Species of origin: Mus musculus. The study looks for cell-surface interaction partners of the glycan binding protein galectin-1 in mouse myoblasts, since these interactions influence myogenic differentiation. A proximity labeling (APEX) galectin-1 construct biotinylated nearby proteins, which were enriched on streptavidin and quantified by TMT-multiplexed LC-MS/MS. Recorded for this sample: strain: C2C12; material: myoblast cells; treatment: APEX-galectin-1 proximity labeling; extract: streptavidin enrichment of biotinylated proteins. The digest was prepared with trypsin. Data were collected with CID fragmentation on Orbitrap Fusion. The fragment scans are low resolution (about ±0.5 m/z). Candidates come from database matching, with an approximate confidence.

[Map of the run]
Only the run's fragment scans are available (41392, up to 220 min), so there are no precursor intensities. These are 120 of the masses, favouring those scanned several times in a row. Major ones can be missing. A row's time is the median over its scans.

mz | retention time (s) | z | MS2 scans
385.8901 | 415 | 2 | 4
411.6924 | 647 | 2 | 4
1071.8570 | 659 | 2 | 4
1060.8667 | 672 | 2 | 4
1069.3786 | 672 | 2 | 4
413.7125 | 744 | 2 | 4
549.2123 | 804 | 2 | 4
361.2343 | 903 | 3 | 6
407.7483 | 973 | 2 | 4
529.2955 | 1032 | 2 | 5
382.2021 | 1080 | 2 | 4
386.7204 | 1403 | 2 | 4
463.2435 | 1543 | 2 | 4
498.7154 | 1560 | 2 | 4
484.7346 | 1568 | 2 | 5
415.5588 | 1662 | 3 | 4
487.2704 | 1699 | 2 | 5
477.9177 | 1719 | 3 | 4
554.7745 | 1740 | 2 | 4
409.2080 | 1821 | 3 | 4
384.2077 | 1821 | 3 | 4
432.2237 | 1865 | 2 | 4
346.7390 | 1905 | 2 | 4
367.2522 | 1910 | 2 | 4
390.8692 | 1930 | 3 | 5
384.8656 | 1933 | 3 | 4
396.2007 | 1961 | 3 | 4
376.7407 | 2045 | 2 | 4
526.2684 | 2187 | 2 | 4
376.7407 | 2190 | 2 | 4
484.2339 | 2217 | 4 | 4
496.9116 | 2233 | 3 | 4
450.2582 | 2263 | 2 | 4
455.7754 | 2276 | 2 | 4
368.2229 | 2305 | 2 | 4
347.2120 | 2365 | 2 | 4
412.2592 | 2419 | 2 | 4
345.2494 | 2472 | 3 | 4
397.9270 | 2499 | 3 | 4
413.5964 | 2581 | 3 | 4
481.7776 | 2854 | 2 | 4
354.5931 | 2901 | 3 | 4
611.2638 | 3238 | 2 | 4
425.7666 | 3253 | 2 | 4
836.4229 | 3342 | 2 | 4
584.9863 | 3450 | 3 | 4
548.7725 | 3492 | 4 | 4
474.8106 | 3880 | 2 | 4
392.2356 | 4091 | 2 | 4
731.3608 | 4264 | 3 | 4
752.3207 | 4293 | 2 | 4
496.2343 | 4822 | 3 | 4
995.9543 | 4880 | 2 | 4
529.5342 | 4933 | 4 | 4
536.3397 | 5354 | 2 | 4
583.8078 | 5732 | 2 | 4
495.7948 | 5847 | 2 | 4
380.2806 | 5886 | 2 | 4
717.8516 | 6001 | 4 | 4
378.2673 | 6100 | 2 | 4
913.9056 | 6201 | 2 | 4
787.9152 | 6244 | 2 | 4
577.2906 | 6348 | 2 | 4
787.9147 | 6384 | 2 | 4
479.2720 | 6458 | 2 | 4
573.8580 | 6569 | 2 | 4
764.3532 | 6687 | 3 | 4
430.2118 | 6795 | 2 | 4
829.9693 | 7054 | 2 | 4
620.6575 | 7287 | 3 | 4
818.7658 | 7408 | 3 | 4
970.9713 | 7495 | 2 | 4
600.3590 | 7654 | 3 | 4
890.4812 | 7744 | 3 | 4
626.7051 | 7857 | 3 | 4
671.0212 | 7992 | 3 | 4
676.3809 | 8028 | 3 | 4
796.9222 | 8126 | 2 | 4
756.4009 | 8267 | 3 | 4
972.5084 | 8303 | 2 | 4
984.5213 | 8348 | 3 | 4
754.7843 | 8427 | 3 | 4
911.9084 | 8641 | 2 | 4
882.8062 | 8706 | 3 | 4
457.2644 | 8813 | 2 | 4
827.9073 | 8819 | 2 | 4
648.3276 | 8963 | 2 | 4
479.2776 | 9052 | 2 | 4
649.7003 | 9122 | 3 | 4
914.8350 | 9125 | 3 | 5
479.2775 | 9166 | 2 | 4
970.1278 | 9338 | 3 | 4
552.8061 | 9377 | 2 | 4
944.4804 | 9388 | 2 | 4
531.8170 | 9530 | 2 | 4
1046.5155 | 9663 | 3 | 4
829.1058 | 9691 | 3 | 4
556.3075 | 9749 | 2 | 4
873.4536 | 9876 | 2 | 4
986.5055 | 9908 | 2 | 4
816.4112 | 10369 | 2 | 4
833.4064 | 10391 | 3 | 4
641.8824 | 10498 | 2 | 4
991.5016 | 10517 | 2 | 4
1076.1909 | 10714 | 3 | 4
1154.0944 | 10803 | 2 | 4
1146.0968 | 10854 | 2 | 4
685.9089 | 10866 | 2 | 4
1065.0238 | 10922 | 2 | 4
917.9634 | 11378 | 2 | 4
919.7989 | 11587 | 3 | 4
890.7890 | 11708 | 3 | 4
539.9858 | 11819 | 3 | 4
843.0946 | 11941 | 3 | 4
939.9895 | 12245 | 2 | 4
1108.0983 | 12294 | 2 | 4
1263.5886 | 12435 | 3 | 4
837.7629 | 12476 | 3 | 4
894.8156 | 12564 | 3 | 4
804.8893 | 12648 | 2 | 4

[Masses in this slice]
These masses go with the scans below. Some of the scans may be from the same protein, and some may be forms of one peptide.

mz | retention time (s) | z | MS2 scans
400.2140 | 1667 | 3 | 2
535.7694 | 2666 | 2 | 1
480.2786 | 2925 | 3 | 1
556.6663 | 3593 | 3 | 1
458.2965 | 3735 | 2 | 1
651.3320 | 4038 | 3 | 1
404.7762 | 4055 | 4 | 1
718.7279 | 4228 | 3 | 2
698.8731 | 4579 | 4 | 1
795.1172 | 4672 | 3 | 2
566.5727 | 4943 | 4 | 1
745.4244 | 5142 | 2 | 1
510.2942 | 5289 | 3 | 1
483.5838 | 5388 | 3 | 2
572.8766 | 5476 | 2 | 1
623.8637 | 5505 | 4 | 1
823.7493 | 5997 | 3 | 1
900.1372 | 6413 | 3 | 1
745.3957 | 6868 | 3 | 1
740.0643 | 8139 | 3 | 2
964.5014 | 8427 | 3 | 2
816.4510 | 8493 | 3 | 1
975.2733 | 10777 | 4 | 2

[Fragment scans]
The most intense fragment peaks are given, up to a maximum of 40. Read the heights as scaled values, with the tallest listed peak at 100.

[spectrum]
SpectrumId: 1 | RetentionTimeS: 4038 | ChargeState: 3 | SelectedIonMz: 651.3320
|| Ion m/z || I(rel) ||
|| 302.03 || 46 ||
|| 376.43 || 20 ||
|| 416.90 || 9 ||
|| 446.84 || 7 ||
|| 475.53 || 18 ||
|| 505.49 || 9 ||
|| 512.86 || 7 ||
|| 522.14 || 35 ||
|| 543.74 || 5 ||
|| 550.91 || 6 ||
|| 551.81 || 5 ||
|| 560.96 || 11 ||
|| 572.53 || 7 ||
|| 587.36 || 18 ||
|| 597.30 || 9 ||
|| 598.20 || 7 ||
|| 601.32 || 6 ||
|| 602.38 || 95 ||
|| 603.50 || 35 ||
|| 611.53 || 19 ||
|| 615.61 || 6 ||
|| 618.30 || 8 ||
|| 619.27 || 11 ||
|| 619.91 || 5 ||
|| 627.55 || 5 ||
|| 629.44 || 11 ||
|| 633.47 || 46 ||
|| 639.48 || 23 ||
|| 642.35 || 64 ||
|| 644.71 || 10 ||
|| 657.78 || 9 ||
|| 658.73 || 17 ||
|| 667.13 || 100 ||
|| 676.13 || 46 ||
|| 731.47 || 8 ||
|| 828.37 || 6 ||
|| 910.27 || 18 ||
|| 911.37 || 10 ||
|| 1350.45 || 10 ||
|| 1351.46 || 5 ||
Matches:
  HTEPNETTPLTEPEK[TMT6plex] [high]
From: a variant or close relative of Neural cell adhesion molecule 1 (Ncam1, P13595)
Peak identities:
376.43 → y1 +K[TMT6plex]
505.49 → y2 +E
602.38 → y3 +P
302.03 → y3^2+
731.47 → y4 +E
416.90 → y5^2+ +T
522.14 → y7^2+ +PL
572.53 → y8^2+ +T
910.27 → b8
560.96 → b10^2+ +PL
611.53 → b11^2+ +T
1350.45 → b12 +E
676.13 → b12^2+
512.86 → y7-H2O^2+
446.84 → b8-H2O^2+
667.13 → b12-H2O^2+
603.50 → y3 iso1
911.37 → b8 iso1
1351.46 → b12 iso1

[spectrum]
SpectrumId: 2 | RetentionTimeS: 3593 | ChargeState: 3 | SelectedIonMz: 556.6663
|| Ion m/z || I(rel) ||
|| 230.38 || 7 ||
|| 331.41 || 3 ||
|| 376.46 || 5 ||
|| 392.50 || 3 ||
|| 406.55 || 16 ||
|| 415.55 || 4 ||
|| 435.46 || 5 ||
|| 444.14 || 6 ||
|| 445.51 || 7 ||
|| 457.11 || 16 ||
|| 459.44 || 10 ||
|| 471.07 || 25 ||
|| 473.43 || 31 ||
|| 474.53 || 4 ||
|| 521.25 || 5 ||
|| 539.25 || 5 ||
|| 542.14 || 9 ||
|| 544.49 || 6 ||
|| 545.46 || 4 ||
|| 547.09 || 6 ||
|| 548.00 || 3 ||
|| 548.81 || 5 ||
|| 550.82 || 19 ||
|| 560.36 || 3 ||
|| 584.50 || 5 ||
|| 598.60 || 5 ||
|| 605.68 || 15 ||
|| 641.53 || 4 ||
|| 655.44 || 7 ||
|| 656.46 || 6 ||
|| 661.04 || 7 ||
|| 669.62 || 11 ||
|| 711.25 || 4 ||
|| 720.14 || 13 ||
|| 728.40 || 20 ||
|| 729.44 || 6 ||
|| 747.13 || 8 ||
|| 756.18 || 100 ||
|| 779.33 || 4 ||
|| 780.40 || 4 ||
Matches:
  [TMT6plex]-TQPVREPSAPK[TMT6plex] [high]
From: Neural cell adhesion molecule 1 (Ncam1, P13595)
Peak identities:
376.46 → y1 +K[TMT6plex]
473.43 → y2 +P
544.49 → y3 +A
728.40 → y5 +PS
605.68 → y9^2+
669.62 → y10^2+ +Q
331.41 → b1 +[TMT6plex]-T
459.44 → b2 +Q
655.44 → b4 +PV
406.55 → b5^2+ +R
471.07 → b6^2+ +E
598.60 → b9^2+ +PSA
550.82 → parent-H2O^3+
474.53 → y2 iso1
729.44 → y5 iso1

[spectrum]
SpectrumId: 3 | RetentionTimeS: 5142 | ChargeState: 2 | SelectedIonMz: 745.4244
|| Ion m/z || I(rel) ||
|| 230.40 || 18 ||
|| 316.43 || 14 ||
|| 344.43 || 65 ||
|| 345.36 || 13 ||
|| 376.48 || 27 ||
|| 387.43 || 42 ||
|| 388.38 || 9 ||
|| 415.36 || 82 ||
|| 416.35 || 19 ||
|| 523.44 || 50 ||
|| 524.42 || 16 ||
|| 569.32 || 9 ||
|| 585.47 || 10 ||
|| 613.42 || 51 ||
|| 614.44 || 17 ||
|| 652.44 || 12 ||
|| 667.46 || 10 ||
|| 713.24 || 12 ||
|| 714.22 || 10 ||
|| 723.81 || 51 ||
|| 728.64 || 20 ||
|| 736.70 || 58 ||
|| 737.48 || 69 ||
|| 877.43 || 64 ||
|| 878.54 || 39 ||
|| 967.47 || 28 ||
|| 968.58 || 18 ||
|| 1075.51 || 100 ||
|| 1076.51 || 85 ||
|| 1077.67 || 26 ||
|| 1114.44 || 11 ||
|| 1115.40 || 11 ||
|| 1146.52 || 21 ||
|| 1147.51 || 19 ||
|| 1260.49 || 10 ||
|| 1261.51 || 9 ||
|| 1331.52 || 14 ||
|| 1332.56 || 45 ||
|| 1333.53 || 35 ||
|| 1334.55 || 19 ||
Matches:
  [TMT6plex]-NAPTPQEFK[TMT6plex] [high]
From: Neural cell adhesion molecule 1 (Ncam1, P13595)
Peak identities:
376.48 → y1 +K[TMT6plex]
523.44 → y2 +F
652.44 → y3 +E
877.43 → y5 +PQ
1075.51 → y7 +PT
1146.52 → y8 +A
344.43 → b1 +[TMT6plex]-N
415.36 → b2 +A
613.42 → b4 +PT
967.47 → b7 +PQE
1114.44 → b8 +F
316.43 → a1
387.43 → a2
585.47 → a4
736.70 → parent-H2O^2+
416.35 → b2 iso1
524.42 → y2 iso1
614.44 → b4 iso1
878.54 → y5 iso1
968.58 → b7 iso1
1076.51 → y7 iso1
1147.51 → y8 iso1

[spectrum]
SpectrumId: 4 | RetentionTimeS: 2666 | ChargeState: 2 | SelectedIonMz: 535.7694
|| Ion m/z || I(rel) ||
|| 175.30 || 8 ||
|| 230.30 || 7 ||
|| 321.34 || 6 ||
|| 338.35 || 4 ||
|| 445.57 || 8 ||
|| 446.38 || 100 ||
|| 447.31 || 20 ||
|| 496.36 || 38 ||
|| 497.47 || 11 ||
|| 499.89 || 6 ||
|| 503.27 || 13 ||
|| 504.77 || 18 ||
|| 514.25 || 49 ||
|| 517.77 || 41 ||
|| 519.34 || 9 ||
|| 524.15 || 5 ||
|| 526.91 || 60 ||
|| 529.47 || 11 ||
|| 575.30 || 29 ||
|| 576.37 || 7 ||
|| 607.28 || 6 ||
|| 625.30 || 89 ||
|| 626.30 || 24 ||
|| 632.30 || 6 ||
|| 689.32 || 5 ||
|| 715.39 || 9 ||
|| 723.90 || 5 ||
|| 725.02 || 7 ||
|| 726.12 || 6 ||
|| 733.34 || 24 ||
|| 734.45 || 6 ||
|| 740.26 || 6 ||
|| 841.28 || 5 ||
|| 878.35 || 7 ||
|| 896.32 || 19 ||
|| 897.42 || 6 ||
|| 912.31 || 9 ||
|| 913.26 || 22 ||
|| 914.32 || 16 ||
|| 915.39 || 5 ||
Matches:
  [TMT6plex]-TDEGTYR [high]
From: Neural cell adhesion molecule 1 (Ncam1, P13595)
Peak identities:
175.30 → y1 +R
338.35 → y2 +Y
496.36 → y4 +GT
625.30 → y5 +E
740.26 → y6 +D
446.38 → b2 +[TMT6plex]-TD
575.30 → b3 +E
632.30 → b4 +G
733.34 → b5 +T
896.32 → b6 +Y
607.28 → y5-H2O
715.39 → b5-H2O
878.35 → b6-H2O
526.91 → parent-H2O^2+
447.31 → b2 iso1
497.47 → y4 iso1
576.37 → b3 iso1
626.30 → y5 iso1
734.45 → b5 iso1
897.42 → b6 iso1

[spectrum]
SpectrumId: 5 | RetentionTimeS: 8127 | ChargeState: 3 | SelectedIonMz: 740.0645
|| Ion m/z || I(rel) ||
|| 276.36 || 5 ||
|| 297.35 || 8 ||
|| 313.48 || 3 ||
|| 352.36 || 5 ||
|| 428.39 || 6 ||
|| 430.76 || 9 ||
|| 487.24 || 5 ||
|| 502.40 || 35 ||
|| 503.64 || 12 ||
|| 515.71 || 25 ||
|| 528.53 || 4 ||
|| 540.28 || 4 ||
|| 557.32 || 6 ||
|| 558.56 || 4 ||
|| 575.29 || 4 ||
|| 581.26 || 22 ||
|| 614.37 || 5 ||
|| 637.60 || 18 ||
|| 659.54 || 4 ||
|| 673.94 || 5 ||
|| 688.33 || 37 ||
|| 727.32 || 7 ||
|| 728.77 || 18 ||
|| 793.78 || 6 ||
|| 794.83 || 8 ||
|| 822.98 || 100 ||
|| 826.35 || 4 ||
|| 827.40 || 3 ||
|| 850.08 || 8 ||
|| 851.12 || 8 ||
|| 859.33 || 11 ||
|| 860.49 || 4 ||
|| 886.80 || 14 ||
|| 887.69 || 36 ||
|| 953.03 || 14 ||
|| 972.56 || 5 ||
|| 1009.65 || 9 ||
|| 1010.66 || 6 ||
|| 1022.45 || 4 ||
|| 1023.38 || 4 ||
Matches:
  EANMEGIVTIMGLK[TMT6plex]PETR [high]
From: Neural cell adhesion molecule 1 (Ncam1, P13595)
Peak identities:
276.36 → y2 +TR
502.40 → y4 +PE
972.56 → y6 +LK[TMT6plex]
515.71 → y7^2+ +G
581.26 → y8^2+ +M
637.60 → y9^2+ +I
688.33 → y10^2+ +T
822.98 → y13^2+ +GIV
886.80 → y14^2+ +E
1009.65 → y16^2+ +NM
575.29 → b5
1022.45 → b17^2+
557.32 → b5-H2O
614.37 → b6-H2O
727.32 → b7-H2O
826.35 → b8-H2O
850.08 → b14-H2O^2+
728.77 → y11-H2O^2+ or y11-NH3^2+
859.33 → y5 or b14^2+

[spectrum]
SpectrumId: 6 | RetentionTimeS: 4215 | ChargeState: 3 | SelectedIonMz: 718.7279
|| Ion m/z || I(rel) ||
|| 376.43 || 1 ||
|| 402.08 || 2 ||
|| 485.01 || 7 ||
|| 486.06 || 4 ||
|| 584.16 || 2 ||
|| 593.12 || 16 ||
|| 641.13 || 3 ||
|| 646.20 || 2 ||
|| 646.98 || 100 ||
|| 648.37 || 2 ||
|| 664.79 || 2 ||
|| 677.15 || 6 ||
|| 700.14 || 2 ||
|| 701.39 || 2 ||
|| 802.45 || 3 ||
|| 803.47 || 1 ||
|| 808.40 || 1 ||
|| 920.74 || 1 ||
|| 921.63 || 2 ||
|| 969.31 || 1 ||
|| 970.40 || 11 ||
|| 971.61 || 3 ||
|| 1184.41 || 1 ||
Matches:
  SEPPESEAK[TMT6plex]PAPTEVK[TMT6plex] [high]
From: Neural cell adhesion molecule 1 (Ncam1, P13595)
Peak identities:
802.45 → y5
402.08 → y5^2+
970.40 → y7 +PA
646.98 → y14^3+
593.12 → b9^2+
677.15 → b11^2+ +PA
803.47 → y5 iso1

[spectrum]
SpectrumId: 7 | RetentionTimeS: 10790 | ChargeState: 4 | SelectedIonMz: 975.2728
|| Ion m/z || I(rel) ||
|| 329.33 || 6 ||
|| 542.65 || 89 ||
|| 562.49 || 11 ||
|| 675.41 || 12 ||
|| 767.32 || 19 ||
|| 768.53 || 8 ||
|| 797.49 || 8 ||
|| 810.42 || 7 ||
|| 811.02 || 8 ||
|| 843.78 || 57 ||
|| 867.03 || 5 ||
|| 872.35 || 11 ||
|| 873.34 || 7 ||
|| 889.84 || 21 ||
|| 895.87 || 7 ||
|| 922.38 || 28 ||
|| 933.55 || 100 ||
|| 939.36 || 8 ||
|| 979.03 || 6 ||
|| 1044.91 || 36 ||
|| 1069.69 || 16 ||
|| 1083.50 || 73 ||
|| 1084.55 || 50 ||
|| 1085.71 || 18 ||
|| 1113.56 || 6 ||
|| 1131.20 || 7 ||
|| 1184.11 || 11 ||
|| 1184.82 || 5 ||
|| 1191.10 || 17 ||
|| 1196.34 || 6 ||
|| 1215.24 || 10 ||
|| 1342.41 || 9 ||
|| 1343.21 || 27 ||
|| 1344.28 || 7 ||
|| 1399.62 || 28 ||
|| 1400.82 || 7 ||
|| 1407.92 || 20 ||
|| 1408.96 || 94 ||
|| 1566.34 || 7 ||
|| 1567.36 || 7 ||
Matches:
  NAPTPQEFK[TMT6plex]EGEDAVIVC[Carbamidomethyl]DVVSSLPPTIIWK[TMT6plex] [fairly high]
From: Neural cell adhesion molecule 1 (Ncam1, P13595)
Peak identities:
562.49 → y2 +WK[TMT6plex]
675.41 → y3 +I
889.84 → y5 +TI
1083.50 → y7 +PP
542.65 → y7^2+
1113.56 → y18^2+
1215.24 → b20^2+
922.38 → b15^2+ or y14^2+
1399.62 → b24-H2O^2+ or b24-NH3^2+
1084.55 → y7 iso1

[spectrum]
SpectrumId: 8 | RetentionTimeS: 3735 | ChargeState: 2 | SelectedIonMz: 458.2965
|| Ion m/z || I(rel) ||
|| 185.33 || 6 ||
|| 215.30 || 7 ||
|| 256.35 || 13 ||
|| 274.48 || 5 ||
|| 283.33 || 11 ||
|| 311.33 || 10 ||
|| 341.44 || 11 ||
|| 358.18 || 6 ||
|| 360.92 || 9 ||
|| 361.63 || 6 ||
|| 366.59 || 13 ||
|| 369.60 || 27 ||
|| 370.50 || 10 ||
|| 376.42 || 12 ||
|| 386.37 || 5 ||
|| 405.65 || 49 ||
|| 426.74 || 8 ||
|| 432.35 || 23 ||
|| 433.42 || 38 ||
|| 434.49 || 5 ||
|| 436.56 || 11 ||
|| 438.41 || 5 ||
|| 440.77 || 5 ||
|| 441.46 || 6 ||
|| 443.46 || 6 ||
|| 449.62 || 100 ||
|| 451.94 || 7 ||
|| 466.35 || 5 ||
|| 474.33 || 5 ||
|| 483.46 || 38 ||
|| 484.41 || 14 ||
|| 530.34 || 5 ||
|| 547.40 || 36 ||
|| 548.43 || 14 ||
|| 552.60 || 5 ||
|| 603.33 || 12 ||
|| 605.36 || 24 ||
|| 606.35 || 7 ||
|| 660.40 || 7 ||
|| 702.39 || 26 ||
Matches:
  LAALNGK[TMT6plex] [fairly high]
From: Neural cell adhesion molecule 1 (Ncam1, P13595)
Peak identities:
376.42 → y1 +K[TMT6plex]
433.42 → y2 +G
547.40 → y3 +N
366.59 → y5^2+ +AL
185.33 → b2 +LA
256.35 → b3 +A
369.60 → b4 +L
483.46 → b5 +N
530.34 → y3-NH3
466.35 → b5-NH3
449.62 → parent-H2O^2+
434.49 → y2 iso1
484.41 → b5 iso1
548.43 → y3 iso1

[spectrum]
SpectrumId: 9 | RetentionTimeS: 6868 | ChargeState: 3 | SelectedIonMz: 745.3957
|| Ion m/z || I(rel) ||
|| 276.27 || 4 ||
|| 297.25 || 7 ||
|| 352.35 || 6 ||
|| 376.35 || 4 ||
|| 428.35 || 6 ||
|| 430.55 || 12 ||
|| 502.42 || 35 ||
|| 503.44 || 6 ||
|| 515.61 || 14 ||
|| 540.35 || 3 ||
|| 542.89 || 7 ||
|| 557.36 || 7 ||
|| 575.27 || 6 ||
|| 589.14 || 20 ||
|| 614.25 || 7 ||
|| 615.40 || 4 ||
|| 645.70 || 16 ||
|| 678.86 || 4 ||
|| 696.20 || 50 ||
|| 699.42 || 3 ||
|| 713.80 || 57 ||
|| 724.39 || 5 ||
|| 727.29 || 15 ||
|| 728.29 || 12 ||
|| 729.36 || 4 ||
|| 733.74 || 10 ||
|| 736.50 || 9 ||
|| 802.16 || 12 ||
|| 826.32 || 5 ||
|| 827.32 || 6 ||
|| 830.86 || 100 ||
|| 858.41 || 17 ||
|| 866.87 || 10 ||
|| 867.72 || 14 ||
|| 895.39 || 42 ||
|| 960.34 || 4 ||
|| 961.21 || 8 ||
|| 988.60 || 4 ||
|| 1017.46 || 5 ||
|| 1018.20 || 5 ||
Against scan 5, the neutral mass is about 15.99 Da heavier. The peaks in common include that scan's b5, y2, y4 and y7^2+. Moved by the same mass, divided by the ion's charge: that scan's y8^2+ to 589.14, y9^2+ to 645.70, y10^2+ to 696.20, y13^2+ to 830.86, y16^2+ to 1017.46.
Matches:
  EANMEGIVTIM[Oxidation]GLK[TMT6plex]PETR [high]
From: Neural cell adhesion molecule 1 (Ncam1, P13595)
Peak identities:
276.27 → y2 +TR
502.42 → y4 +PE
515.61 → y7^2+ +GLK[TMT6plex]
589.14 → y8^2+ +M[Oxidation]
645.70 → y9^2+ +I
696.20 → y10^2+ +T
802.16 → y12^2+ +IV
830.86 → y13^2+ +G
895.39 → y14^2+ +E
1017.46 → y16^2+ +NM
575.27 → b5
866.87 → b14^2+
736.50 → y11-H2O^2+
297.25 → b3-H2O
614.25 → b6-H2O
727.29 → b7-H2O
826.32 → b8-H2O
827.32 → b8-NH3
430.55 → y5^2+ or y9^3+
858.41 → b14-NH3^2+ or b14-H2O^2+
503.44 → y4 iso1
615.40 → b6-H2O iso1

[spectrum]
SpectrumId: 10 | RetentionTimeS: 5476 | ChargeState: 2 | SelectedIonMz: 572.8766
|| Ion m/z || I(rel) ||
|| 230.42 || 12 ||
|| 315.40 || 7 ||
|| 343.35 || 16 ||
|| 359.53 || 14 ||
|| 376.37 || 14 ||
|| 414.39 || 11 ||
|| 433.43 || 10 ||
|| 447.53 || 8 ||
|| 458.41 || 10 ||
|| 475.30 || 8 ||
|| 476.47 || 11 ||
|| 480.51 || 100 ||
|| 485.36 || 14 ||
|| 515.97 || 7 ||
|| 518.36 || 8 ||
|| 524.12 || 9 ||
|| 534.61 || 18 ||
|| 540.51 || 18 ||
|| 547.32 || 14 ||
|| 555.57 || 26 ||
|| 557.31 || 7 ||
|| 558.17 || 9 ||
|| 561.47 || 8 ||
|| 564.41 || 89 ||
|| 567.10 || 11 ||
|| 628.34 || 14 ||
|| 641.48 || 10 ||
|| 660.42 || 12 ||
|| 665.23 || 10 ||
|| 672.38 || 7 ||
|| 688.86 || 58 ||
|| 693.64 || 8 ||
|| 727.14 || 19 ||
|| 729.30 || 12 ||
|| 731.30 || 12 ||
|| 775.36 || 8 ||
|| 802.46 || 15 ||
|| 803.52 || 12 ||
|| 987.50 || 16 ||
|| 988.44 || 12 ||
Compared with scan 8, this peptide measures about 229.16 Da heavier. Recurring here: that scan's y1, y2 and y3. Moved by the same mass: that scan's b2 to 414.39, b3 to 485.36.
Matches:
  [TMT6plex]-LAALNGK[TMT6plex] [high]
From: Neural cell adhesion molecule 1 (Ncam1, P13595)
Peak identities:
376.37 → y1 +K[TMT6plex]
433.43 → y2 +G
547.32 → y3 +N
660.42 → y4 +L
731.30 → y5 +A
802.46 → y6 +A
343.35 → b1 +[TMT6plex]-L
414.39 → b2 +A
485.36 → b3 +A
315.40 → a1

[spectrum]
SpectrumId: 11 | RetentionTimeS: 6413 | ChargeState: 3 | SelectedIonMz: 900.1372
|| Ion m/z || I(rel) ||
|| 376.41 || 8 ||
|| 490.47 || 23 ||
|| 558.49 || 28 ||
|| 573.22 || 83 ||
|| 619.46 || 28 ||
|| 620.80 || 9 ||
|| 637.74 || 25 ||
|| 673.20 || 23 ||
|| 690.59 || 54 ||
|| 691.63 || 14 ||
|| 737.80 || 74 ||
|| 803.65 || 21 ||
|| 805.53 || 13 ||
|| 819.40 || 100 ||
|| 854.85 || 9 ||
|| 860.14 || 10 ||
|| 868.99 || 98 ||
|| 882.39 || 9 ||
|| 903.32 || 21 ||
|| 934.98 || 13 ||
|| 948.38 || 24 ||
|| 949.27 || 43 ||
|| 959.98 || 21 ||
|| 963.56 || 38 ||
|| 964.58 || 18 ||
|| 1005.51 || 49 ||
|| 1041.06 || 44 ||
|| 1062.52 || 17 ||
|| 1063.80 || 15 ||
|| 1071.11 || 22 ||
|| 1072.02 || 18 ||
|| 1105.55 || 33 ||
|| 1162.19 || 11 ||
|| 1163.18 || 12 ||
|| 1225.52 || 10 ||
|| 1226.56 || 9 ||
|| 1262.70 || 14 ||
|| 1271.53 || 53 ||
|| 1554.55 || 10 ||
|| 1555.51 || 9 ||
Matches:
  [TMT6plex]-NVDK[TMT6plex]NDEAEYVC[Carbamidomethyl]IAENK[TMT6plex] [high]
From: Neural cell adhesion molecule 1 (Ncam1, P13595)
Peak identities:
376.41 → y1 +K[TMT6plex]
490.47 → y2 +N
619.46 → y3 +E
690.59 → y4 +A
803.65 → y5 +I
963.56 → y6 +C[Carbamidomethyl]
1071.11 → y14^2+
558.49 → b3 +[TMT6plex]-NVD
573.22 → b6^2+ +K[TMT6plex]ND
637.74 → b7^2+ +E
673.20 → b8^2+ +A
737.80 → b9^2+ +E
819.40 → b10^2+ +Y
1162.19 → b16^2+
691.63 → y4 iso1
964.58 → y6 iso1

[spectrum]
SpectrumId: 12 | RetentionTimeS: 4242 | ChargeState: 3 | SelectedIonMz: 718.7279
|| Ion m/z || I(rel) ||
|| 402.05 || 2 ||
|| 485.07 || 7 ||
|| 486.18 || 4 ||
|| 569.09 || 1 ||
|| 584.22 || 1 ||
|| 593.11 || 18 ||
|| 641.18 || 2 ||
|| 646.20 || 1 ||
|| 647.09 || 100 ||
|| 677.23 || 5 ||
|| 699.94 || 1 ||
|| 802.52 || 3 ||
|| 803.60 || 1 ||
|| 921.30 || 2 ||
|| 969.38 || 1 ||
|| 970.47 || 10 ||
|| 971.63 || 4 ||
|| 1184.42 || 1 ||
Same precursor as scan 6 and at about the same time. The peaks in common include that scan's b9^2+, b11^2+, y5, y7 and y14^3+.
Matches:
  SEPPESEAK[TMT6plex]PAPTEVK[TMT6plex] [fairly high]
From: Neural cell adhesion molecule 1 (Ncam1, P13595)
Peak identities:
802.52 → y5
970.47 → y7 +PA
921.30 → y13^2+
647.09 → y14^3+ +P
1184.42 → b9
593.11 → b9^2+
677.23 → b11^2+ +PA
803.60 → y5 iso1
971.63 → y7 iso1

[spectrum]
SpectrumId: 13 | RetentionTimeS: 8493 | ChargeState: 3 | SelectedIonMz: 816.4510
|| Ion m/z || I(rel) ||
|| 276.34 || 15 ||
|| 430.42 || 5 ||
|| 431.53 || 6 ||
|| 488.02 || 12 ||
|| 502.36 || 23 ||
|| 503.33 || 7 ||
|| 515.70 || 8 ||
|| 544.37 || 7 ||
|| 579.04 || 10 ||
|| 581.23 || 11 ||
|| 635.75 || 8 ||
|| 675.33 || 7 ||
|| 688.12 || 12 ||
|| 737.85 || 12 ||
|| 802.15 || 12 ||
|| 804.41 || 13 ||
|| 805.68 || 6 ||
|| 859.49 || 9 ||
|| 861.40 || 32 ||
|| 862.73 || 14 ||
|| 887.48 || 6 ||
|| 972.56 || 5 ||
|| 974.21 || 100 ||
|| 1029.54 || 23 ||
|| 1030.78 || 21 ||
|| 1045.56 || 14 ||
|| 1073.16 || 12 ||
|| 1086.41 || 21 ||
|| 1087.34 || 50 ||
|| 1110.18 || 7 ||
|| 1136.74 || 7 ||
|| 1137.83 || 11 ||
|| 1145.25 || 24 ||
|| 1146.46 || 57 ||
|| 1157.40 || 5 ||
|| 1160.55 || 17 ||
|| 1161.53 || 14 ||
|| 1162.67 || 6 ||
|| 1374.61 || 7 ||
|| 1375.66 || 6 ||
Against scan 5, the neutral mass is about 229.16 Da heavier. Recurring here: that scan's y2, y4, y6, y8^2+ and y10^2+. Shifted by that mass: scan 5's b5 to 804.41.
Matches:
  [TMT6plex]-EANMEGIVTIMGLK[TMT6plex]PETR [high]
From: Neural cell adhesion molecule 1 (Ncam1, P13595)
Peak identities:
276.34 → y2 +TR
502.36 → y4 +PE
859.49 → y5 +K[TMT6plex]
972.56 → y6 +L
1029.54 → y7 +G
1160.55 → y8 +M
581.23 → y8^2+
1374.61 → y10 +TI
688.12 → y10^2+
737.85 → y11^2+ +V
887.48 → y14^2+ +EGI
544.37 → b3 +[TMT6plex]-EAN
675.33 → b4 +M
804.41 → b5 +E
861.40 → b6 +G
488.02 → b7^2+ +I
1086.41 → b16^2+
1157.40 → b9-NH3
579.04 → b9-H2O^2+
1045.56 → y17^2+ or a8
503.33 → y4 iso1
1161.53 → y8 iso1
1375.66 → y10 iso1

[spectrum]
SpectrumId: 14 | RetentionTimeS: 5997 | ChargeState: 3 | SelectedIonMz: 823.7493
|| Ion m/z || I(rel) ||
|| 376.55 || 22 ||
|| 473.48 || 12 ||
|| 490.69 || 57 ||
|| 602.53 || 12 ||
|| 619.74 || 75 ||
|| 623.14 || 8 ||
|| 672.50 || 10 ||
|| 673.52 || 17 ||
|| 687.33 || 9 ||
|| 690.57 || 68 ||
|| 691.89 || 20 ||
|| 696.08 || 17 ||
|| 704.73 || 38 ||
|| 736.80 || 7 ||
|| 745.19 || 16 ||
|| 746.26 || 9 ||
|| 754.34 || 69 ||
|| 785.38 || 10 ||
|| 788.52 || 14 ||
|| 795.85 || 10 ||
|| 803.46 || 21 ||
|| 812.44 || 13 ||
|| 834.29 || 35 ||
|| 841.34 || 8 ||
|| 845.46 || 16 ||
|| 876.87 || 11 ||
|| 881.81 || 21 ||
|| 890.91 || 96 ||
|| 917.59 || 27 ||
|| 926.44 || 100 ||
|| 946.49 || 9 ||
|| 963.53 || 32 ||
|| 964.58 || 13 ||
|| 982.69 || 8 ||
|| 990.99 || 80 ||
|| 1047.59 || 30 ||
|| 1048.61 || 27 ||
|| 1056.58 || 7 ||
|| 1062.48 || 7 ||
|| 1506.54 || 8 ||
Compared with scan 11, this peptide measures about 229.16 Da lighter. Recurring here: scan 11's y1, y2, y3, y4, y5 and y6. Moved by the same mass, divided by the ion's charge: scan 11's b9^2+ to 623.14, b10^2+ to 704.73, b16^2+ to 1047.59.
Matches:
  NVDK[TMT6plex]NDEAEYVC[Carbamidomethyl]IAENK[TMT6plex] [high]
From: Neural cell adhesion molecule 1 (Ncam1, P13595)
Peak identities:
376.55 → y1 +K[TMT6plex]
490.69 → y2 +N
619.74 → y3 +E
690.57 → y4 +A
803.46 → y5 +I
963.53 → y6 +C[Carbamidomethyl]
623.14 → b9^2+
704.73 → b10^2+ +Y
754.34 → b11^2+ +V
834.29 → b12^2+ +C[Carbamidomethyl]
890.91 → b13^2+ +I
1047.59 → b16^2+ +AEN
473.48 → y2-NH3
602.53 → y3-NH3
672.50 → y4-H2O
673.52 → y4-NH3
745.19 → b11-H2O^2+
881.81 → b13-H2O^2+
964.58 → y6 iso1

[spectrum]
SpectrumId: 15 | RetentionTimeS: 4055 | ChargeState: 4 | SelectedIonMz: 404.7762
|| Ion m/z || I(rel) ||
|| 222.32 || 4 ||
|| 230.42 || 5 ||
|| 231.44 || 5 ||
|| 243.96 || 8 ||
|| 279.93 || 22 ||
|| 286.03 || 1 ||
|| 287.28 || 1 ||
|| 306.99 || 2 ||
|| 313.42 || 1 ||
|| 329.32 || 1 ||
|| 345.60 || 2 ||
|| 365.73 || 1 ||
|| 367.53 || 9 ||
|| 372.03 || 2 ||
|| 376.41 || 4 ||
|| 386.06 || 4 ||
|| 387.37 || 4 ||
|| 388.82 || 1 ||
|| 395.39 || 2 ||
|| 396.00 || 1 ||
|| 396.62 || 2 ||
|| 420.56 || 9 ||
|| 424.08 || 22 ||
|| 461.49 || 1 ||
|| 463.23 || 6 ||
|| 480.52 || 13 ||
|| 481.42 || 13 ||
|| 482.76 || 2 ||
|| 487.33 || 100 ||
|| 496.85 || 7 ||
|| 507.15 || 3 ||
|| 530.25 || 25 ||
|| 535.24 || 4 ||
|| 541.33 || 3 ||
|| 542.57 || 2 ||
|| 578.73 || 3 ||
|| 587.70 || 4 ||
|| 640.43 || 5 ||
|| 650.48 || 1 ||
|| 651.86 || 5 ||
Matches:
  [TMT6plex]-GRDVILK[TMT6plex]K[TMT6plex] [high]
From: Neural cell adhesion molecule 1 (Ncam1, P13595)
Peak identities:
376.41 → y1 +K[TMT6plex]
367.53 → y2^2+ +K[TMT6plex]
424.08 → y3^2+ +L
480.52 → y4^2+ +I
279.93 → b3^2+ +[TMT6plex]-GRD
541.33 → b3-NH3
530.25 → a3 or y5^2+

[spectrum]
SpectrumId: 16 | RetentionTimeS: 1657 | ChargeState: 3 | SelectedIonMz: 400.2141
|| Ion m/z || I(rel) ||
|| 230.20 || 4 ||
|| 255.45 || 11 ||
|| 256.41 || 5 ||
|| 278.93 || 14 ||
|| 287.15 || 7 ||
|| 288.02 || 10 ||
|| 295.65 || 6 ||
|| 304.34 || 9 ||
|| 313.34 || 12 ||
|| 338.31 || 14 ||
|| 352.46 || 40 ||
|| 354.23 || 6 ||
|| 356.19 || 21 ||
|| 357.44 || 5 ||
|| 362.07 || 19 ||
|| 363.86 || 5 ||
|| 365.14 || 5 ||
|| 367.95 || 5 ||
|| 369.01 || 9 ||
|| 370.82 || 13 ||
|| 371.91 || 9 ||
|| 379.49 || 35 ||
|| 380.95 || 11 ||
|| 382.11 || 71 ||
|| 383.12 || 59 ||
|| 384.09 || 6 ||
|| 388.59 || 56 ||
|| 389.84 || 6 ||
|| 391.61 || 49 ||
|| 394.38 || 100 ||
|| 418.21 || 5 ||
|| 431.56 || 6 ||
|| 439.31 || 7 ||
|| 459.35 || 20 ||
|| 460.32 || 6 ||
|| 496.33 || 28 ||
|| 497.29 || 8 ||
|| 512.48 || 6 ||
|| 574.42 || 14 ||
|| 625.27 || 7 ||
Relative to scan 4, the neutral mass is about 128.10 Da heavier. Recurring here: scan 4's y2, y4 and y5. Shifted by that mass: scan 4's b2 to 574.42 (b3 here).
Matches:
  K[TMT6plex]TDEGTYR [medium]
From: Neural cell adhesion molecule 1 (Ncam1, P13595), if the peptide is right
Peak identities:
338.31 → y2 +YR
439.31 → y3 +T
496.33 → y4 +G
625.27 → y5 +E
313.34 → y5^2+
370.82 → y6^2+ +D
459.35 → b2 +K[TMT6plex]T
230.20 → b2^2+
574.42 → b3 +D
288.02 → b3^2+
352.46 → b4^2+ +E
380.95 → b5^2+ +G
304.34 → y5-H2O^2+
394.38 → parent-H2O^3+
460.32 → b2 iso1
497.29 → y4 iso1

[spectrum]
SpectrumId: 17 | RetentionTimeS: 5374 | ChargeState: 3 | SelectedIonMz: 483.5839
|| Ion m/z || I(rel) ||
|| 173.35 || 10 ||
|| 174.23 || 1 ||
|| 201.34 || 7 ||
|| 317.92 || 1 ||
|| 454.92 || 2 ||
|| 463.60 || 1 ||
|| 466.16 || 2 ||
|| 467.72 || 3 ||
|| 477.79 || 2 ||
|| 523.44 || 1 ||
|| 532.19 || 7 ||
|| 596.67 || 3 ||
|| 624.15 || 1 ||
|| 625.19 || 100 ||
Matches:
  SLGEESWHFK[TMT6plex] [high]
From: Neural cell adhesion molecule 1 (Ncam1, P13595)
Peak identities:
467.72 → y5^2+
532.19 → y6^2+ +E
596.67 → y7^2+ +E
625.19 → y8^2+ +G
201.34 → b2 +SL
173.35 → a2

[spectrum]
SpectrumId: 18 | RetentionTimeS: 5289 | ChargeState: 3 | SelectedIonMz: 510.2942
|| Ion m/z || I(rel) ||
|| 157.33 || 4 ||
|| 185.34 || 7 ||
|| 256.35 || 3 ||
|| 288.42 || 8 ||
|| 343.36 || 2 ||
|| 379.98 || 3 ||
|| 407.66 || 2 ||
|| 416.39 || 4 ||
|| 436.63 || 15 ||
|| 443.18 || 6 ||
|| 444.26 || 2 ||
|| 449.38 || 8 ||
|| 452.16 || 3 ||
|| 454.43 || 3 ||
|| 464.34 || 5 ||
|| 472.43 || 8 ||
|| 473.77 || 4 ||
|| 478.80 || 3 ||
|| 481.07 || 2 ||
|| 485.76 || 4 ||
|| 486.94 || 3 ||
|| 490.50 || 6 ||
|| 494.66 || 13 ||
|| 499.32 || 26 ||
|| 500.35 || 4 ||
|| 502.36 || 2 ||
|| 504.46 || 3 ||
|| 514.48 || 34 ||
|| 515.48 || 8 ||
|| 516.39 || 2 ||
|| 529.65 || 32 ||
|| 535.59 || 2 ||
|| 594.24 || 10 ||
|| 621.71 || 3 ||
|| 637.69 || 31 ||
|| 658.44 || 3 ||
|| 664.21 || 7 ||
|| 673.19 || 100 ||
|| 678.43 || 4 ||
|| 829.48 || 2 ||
Matches:
  ALASEWK[TMT6plex]PEIR [high]
From: Neural cell adhesion molecule 1 (Ncam1, P13595)
Peak identities:
288.42 → y2 +IR
514.48 → y4 +PE
436.63 → y5^2+ +K[TMT6plex]
529.65 → y6^2+ +W
594.24 → y7^2+ +E
637.69 → y8^2+ +S
673.19 → y9^2+ +A
449.38 → y9^3+
185.34 → b2 +AL
256.35 → b3 +A
343.36 → b4 +S
472.43 → b5 +E
658.44 → b6 +W
621.71 → b9^2+ +K[TMT6plex]PE
454.43 → b5-H2O
499.32 → b7-H2O^2+
515.48 → y4 iso1

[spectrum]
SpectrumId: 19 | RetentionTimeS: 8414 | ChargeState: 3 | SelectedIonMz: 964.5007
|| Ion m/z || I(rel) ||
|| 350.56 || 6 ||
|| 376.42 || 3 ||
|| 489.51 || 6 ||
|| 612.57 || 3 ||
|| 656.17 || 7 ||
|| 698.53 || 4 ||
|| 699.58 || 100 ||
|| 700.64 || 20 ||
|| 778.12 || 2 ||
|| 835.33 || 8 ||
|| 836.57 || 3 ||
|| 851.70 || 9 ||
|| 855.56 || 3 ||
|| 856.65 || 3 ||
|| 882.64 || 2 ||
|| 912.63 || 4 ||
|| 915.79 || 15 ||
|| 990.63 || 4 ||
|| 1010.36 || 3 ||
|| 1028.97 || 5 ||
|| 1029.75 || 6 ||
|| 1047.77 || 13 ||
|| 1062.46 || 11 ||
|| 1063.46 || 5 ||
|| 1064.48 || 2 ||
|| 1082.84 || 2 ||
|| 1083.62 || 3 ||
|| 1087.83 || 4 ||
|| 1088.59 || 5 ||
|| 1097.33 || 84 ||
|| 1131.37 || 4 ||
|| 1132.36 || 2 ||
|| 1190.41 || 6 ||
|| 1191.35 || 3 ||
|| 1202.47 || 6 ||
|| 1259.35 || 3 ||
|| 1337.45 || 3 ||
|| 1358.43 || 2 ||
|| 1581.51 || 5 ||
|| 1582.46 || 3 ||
Matches:
  VEPYSSTAQVQFDEPEATGGVPILK[TMT6plex] [fairly high]
From: Neural cell adhesion molecule 1 (Ncam1, P13595)
Peak identities:
376.42 → y1 +K[TMT6plex]
699.58 → y4 +PIL
855.56 → y6 +GV
912.63 → y7 +G
656.17 → y11^2+
778.12 → y13^2+ +DE
851.70 → y14^2+ +F
915.79 → y15^2+ +Q
1028.97 → y17^2+ +QV
835.33 → b8
1062.46 → b10 +QV
1190.41 → b11 +Q
1337.45 → b12 +F
1581.51 → b14 +DE
990.63 → b18^2+
1047.77 → b20^2+ +GG
1097.33 → b21^2+ +V
700.64 → y4 iso1
1063.46 → b10 iso1
1191.35 → b11 iso1
1582.46 → b14 iso1

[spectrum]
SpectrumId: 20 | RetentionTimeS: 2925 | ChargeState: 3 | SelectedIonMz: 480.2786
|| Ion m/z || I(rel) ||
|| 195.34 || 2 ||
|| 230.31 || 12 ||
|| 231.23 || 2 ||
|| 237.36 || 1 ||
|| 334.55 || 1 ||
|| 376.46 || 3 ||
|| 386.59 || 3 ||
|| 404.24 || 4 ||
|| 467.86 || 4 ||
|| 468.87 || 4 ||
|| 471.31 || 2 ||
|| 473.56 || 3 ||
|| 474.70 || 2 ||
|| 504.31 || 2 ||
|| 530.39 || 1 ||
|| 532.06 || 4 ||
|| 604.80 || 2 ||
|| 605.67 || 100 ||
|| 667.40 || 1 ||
Against scan 2, the neutral mass is about 229.16 Da lighter. Shared peaks include that scan's y1, y2 and y9^2+. Shifted by that mass: that scan's b2 to 230.31.
Matches:
  TQPVREPSAPK[TMT6plex] [low]
From: Neural cell adhesion molecule 1 (Ncam1, P13595), if the peptide is right
Peak identities:
376.46 → y1 +K[TMT6plex]
473.56 → y2 +P
605.67 → y9^2+
404.24 → y9^3+
230.31 → b2 +TQ

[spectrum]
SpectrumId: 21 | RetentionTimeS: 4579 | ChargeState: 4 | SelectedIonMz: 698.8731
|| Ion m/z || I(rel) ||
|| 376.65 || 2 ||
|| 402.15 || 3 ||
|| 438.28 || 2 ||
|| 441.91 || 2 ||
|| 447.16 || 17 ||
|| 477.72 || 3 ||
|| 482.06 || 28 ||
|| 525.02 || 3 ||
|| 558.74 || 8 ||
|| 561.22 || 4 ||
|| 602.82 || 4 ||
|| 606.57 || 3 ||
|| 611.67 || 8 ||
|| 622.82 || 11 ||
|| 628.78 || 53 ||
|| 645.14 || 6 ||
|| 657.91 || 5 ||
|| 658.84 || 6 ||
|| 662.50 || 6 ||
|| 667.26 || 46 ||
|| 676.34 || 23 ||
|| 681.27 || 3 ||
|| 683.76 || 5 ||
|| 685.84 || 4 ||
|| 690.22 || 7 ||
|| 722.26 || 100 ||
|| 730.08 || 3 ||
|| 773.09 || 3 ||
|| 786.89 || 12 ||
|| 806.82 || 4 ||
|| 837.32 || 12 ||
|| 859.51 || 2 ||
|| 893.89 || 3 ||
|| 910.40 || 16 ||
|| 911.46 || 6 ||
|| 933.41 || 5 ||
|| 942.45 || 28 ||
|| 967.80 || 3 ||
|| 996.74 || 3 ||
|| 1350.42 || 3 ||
Against scan 1, the neutral mass is about 840.49 Da heavier. Recurring here: that scan's b8. Shifted by that mass, divided by the ion's charge: that scan's y3^2+ to 722.26 (y9^2+ here), y5^2+ to 837.32 (y11^2+ here), y7^2+ to 942.45 (y13^2+ here).
Matches:
  HTEPNETTPLTEPEK[TMT6plex]GPVETK[TMT6plex] [high]
From: a variant or close relative of Neural cell adhesion molecule 1 (Ncam1, P13595)
Peak identities:
859.51 → y6
722.26 → y9^2+ +PEK[TMT6plex]
786.89 → y10^2+ +E
837.32 → y11^2+ +T
942.45 → y13^2+ +PL
628.78 → y13^3+
910.40 → b8
967.80 → b15^2+
447.16 → b4-H2O
622.82 → y13-NH3^3+ or y13-H2O^3+
667.26 → b12-H2O^2+ or b12-NH3^2+
911.46 → b8 iso1

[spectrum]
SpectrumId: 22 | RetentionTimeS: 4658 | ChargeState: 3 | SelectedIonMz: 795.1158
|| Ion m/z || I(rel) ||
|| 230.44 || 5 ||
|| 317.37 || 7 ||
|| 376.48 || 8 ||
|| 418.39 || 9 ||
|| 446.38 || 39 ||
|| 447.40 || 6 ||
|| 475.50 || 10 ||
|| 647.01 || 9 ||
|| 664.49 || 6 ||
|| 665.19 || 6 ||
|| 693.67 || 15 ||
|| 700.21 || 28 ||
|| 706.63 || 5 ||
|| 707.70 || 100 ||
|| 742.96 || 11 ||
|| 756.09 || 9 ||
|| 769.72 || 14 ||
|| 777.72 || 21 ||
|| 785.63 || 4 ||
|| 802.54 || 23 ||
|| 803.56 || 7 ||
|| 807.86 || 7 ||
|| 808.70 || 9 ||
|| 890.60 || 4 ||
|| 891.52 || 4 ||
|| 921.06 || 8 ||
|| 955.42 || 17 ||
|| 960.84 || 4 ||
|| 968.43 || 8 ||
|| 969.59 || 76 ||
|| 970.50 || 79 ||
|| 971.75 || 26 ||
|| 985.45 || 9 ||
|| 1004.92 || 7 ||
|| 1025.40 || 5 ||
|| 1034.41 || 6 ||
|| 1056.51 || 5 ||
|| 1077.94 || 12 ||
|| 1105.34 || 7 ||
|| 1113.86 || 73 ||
Against scan 6, this peptide measures about 229.16 Da heavier. The peaks in common include that scan's y5, y7 and y14^3+. Moved by the same mass, divided by the ion's charge: scan 6's b9^2+ to 707.70.
Matches:
  [TMT6plex]-SEPPESEAK[TMT6plex]PAPTEVK[TMT6plex] [high]
From: Neural cell adhesion molecule 1 (Ncam1, P13595)
Peak identities:
376.48 → y1 +K[TMT6plex]
475.50 → y2 +V
802.54 → y5 +PTE
970.50 → y7 +PA
664.49 → y8^2+ +K[TMT6plex]
700.21 → y9^2+ +A
921.06 → y13^2+
969.59 → y14^2+ +P
647.01 → y14^3+
1034.41 → y15^2+ +E
317.37 → b1 +[TMT6plex]-S
446.38 → b2 +E
769.72 → b5 +PPE
985.45 → b7 +SE
1056.51 → b8 +A
707.70 → b9^2+ +K[TMT6plex]
890.60 → b13^2+
955.42 → b14^2+ +E
1004.92 → b15^2+ +V
785.63 → y5-NH3
960.84 → y14-H2O^2+
1025.40 → y15-H2O^2+
418.39 → a2
447.40 → b2 iso1
803.56 → y5 iso1

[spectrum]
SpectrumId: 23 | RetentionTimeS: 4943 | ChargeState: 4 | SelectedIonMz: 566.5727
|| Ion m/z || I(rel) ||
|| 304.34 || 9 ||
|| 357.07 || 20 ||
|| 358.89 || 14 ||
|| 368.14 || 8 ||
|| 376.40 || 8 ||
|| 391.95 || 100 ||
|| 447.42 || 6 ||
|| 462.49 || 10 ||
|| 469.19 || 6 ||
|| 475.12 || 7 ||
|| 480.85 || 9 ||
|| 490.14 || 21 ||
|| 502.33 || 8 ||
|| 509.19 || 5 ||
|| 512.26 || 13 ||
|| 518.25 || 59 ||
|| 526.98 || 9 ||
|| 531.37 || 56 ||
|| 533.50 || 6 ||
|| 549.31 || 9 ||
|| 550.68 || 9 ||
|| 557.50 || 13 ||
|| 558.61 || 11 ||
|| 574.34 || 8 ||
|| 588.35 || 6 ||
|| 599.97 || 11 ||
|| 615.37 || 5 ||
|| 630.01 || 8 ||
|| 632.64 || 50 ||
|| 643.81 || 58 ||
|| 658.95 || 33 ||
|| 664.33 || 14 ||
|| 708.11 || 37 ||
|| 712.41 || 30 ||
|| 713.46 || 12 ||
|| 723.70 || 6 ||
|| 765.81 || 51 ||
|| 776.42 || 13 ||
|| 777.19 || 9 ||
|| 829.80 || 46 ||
Matches:
  AAFSK[TMT6plex]DESK[TMT6plex]EPIVEVR [high]
From: Neural cell adhesion molecule 1 (Ncam1, P13595)
Peak identities:
502.33 → y4
615.37 → y5 +I
712.41 → y6 +P
599.97 → y8^2+ +K[TMT6plex]E
643.81 → y9^2+ +S
708.11 → y10^2+ +E
765.81 → y11^2+ +D
630.01 → y12^3+ +K[TMT6plex]
658.95 → y13^3+ +S
490.14 → b7^2+
533.50 → b8^2+ +S
475.12 → b9^3+ +K[TMT6plex]
776.42 → b10^2+ +E
518.25 → b10^3+
550.68 → b11^3+ +P
664.33 → b14^3+ +IVE
713.46 → y6 iso1

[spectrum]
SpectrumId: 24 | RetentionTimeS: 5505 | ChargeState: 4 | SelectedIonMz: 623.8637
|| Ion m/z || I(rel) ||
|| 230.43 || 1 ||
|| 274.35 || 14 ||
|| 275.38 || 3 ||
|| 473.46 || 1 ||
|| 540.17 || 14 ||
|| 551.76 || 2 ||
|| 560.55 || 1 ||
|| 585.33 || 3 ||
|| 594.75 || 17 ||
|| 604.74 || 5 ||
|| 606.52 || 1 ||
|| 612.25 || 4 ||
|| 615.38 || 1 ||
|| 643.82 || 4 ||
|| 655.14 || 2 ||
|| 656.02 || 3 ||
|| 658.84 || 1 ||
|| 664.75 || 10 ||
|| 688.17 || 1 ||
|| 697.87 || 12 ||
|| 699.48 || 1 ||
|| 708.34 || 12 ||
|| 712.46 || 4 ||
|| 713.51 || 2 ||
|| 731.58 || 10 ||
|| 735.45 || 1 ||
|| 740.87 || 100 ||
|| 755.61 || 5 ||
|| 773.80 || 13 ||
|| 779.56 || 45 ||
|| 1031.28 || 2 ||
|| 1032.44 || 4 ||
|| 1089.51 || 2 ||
Relative to scan 23, the neutral mass is about 229.16 Da heavier. Recurring here: that scan's y5, y6, y9^2+ and y10^2+. Moved by the same mass, divided by the ion's charge: that scan's b10^3+ to 594.75, b14^3+ to 740.87.
Matches:
  [TMT6plex]-AAFSK[TMT6plex]DESK[TMT6plex]EPIVEVR [high]
From: Neural cell adhesion molecule 1 (Ncam1, P13595)
Peak identities:
274.35 → y2 +VR
615.38 → y5 +IVE
712.46 → y6 +P
643.82 → y9^2+ +SK[TMT6plex]E
708.34 → y10^2+ +E
731.58 → y15^3+
540.17 → b6^2+
594.75 → b10^3+
664.75 → b12^3+ +PI
697.87 → b13^3+ +V
740.87 → b14^3+ +E
773.80 → b15^3+ +V
713.51 → y6 iso1

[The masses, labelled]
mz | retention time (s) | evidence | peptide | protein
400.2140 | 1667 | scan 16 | K[TMT6plex]TDEGTYR (uncertain) | Ncam1, if the peptide is right
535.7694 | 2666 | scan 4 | [TMT6plex]-TDEGTYR | Ncam1
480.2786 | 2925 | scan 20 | TQPVREPSAPK[TMT6plex] (uncertain) | Ncam1, if the peptide is right
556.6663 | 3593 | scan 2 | [TMT6plex]-TQPVREPSAPK[TMT6plex] | Ncam1
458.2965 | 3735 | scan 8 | LAALNGK[TMT6plex] | Ncam1
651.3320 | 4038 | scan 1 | HTEPNETTPLTEPEK[TMT6plex] | a variant or close relative of Ncam1
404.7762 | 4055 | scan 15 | [TMT6plex]-GRDVILK[TMT6plex]K[TMT6plex] | Ncam1
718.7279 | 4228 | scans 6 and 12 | SEPPESEAK[TMT6plex]PAPTEVK[TMT6plex] | Ncam1
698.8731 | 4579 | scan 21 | HTEPNETTPLTEPEK[TMT6plex]GPVETK[TMT6plex] | a variant or close relative of Ncam1
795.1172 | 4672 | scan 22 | [TMT6plex]-SEPPESEAK[TMT6plex]PAPTEVK[TMT6plex] | Ncam1
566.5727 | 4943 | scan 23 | AAFSK[TMT6plex]DESK[TMT6plex]EPIVEVR | Ncam1
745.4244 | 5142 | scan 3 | [TMT6plex]-NAPTPQEFK[TMT6plex] | Ncam1
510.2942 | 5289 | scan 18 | ALASEWK[TMT6plex]PEIR | Ncam1
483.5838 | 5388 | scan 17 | SLGEESWHFK[TMT6plex] | Ncam1
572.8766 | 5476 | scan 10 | [TMT6plex]-LAALNGK[TMT6plex] | Ncam1
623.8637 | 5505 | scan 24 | [TMT6plex]-AAFSK[TMT6plex]DESK[TMT6plex]EPIVEVR | Ncam1
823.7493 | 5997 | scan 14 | NVDK[TMT6plex]NDEAEYVC[Carbamidomethyl]IAENK[TMT6plex] | Ncam1
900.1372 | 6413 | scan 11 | [TMT6plex]-NVDK[TMT6plex]NDEAEYVC[Carbamidomethyl]IAENK[TMT6plex] | Ncam1
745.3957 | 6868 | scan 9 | EANMEGIVTIM[Oxidation]GLK[TMT6plex]PETR | Ncam1
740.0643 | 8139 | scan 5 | EANMEGIVTIMGLK[TMT6plex]PETR | Ncam1
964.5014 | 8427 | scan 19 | VEPYSSTAQVQFDEPEATGGVPILK[TMT6plex] | Ncam1
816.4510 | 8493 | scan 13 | [TMT6plex]-EANMEGIVTIMGLK[TMT6plex]PETR | Ncam1
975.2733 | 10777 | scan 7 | NAPTPQEFK[TMT6plex]EGEDAVIVC[Carbamidomethyl]DVVSSLPPTIIWK[TMT6plex] | Ncam1

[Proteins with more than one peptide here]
- Scans 1, 2, 3, 4, 5, 6, 7, 8, 9, 10, 11, 12, 13, 14, 15, 17, 18, 19, 21, 22, 23 and 24: 15 peptides of Neural cell adhesion molecule 1 (Ncam1, P13595) or of its close relatives. Scans 16 and 20 may belong here too.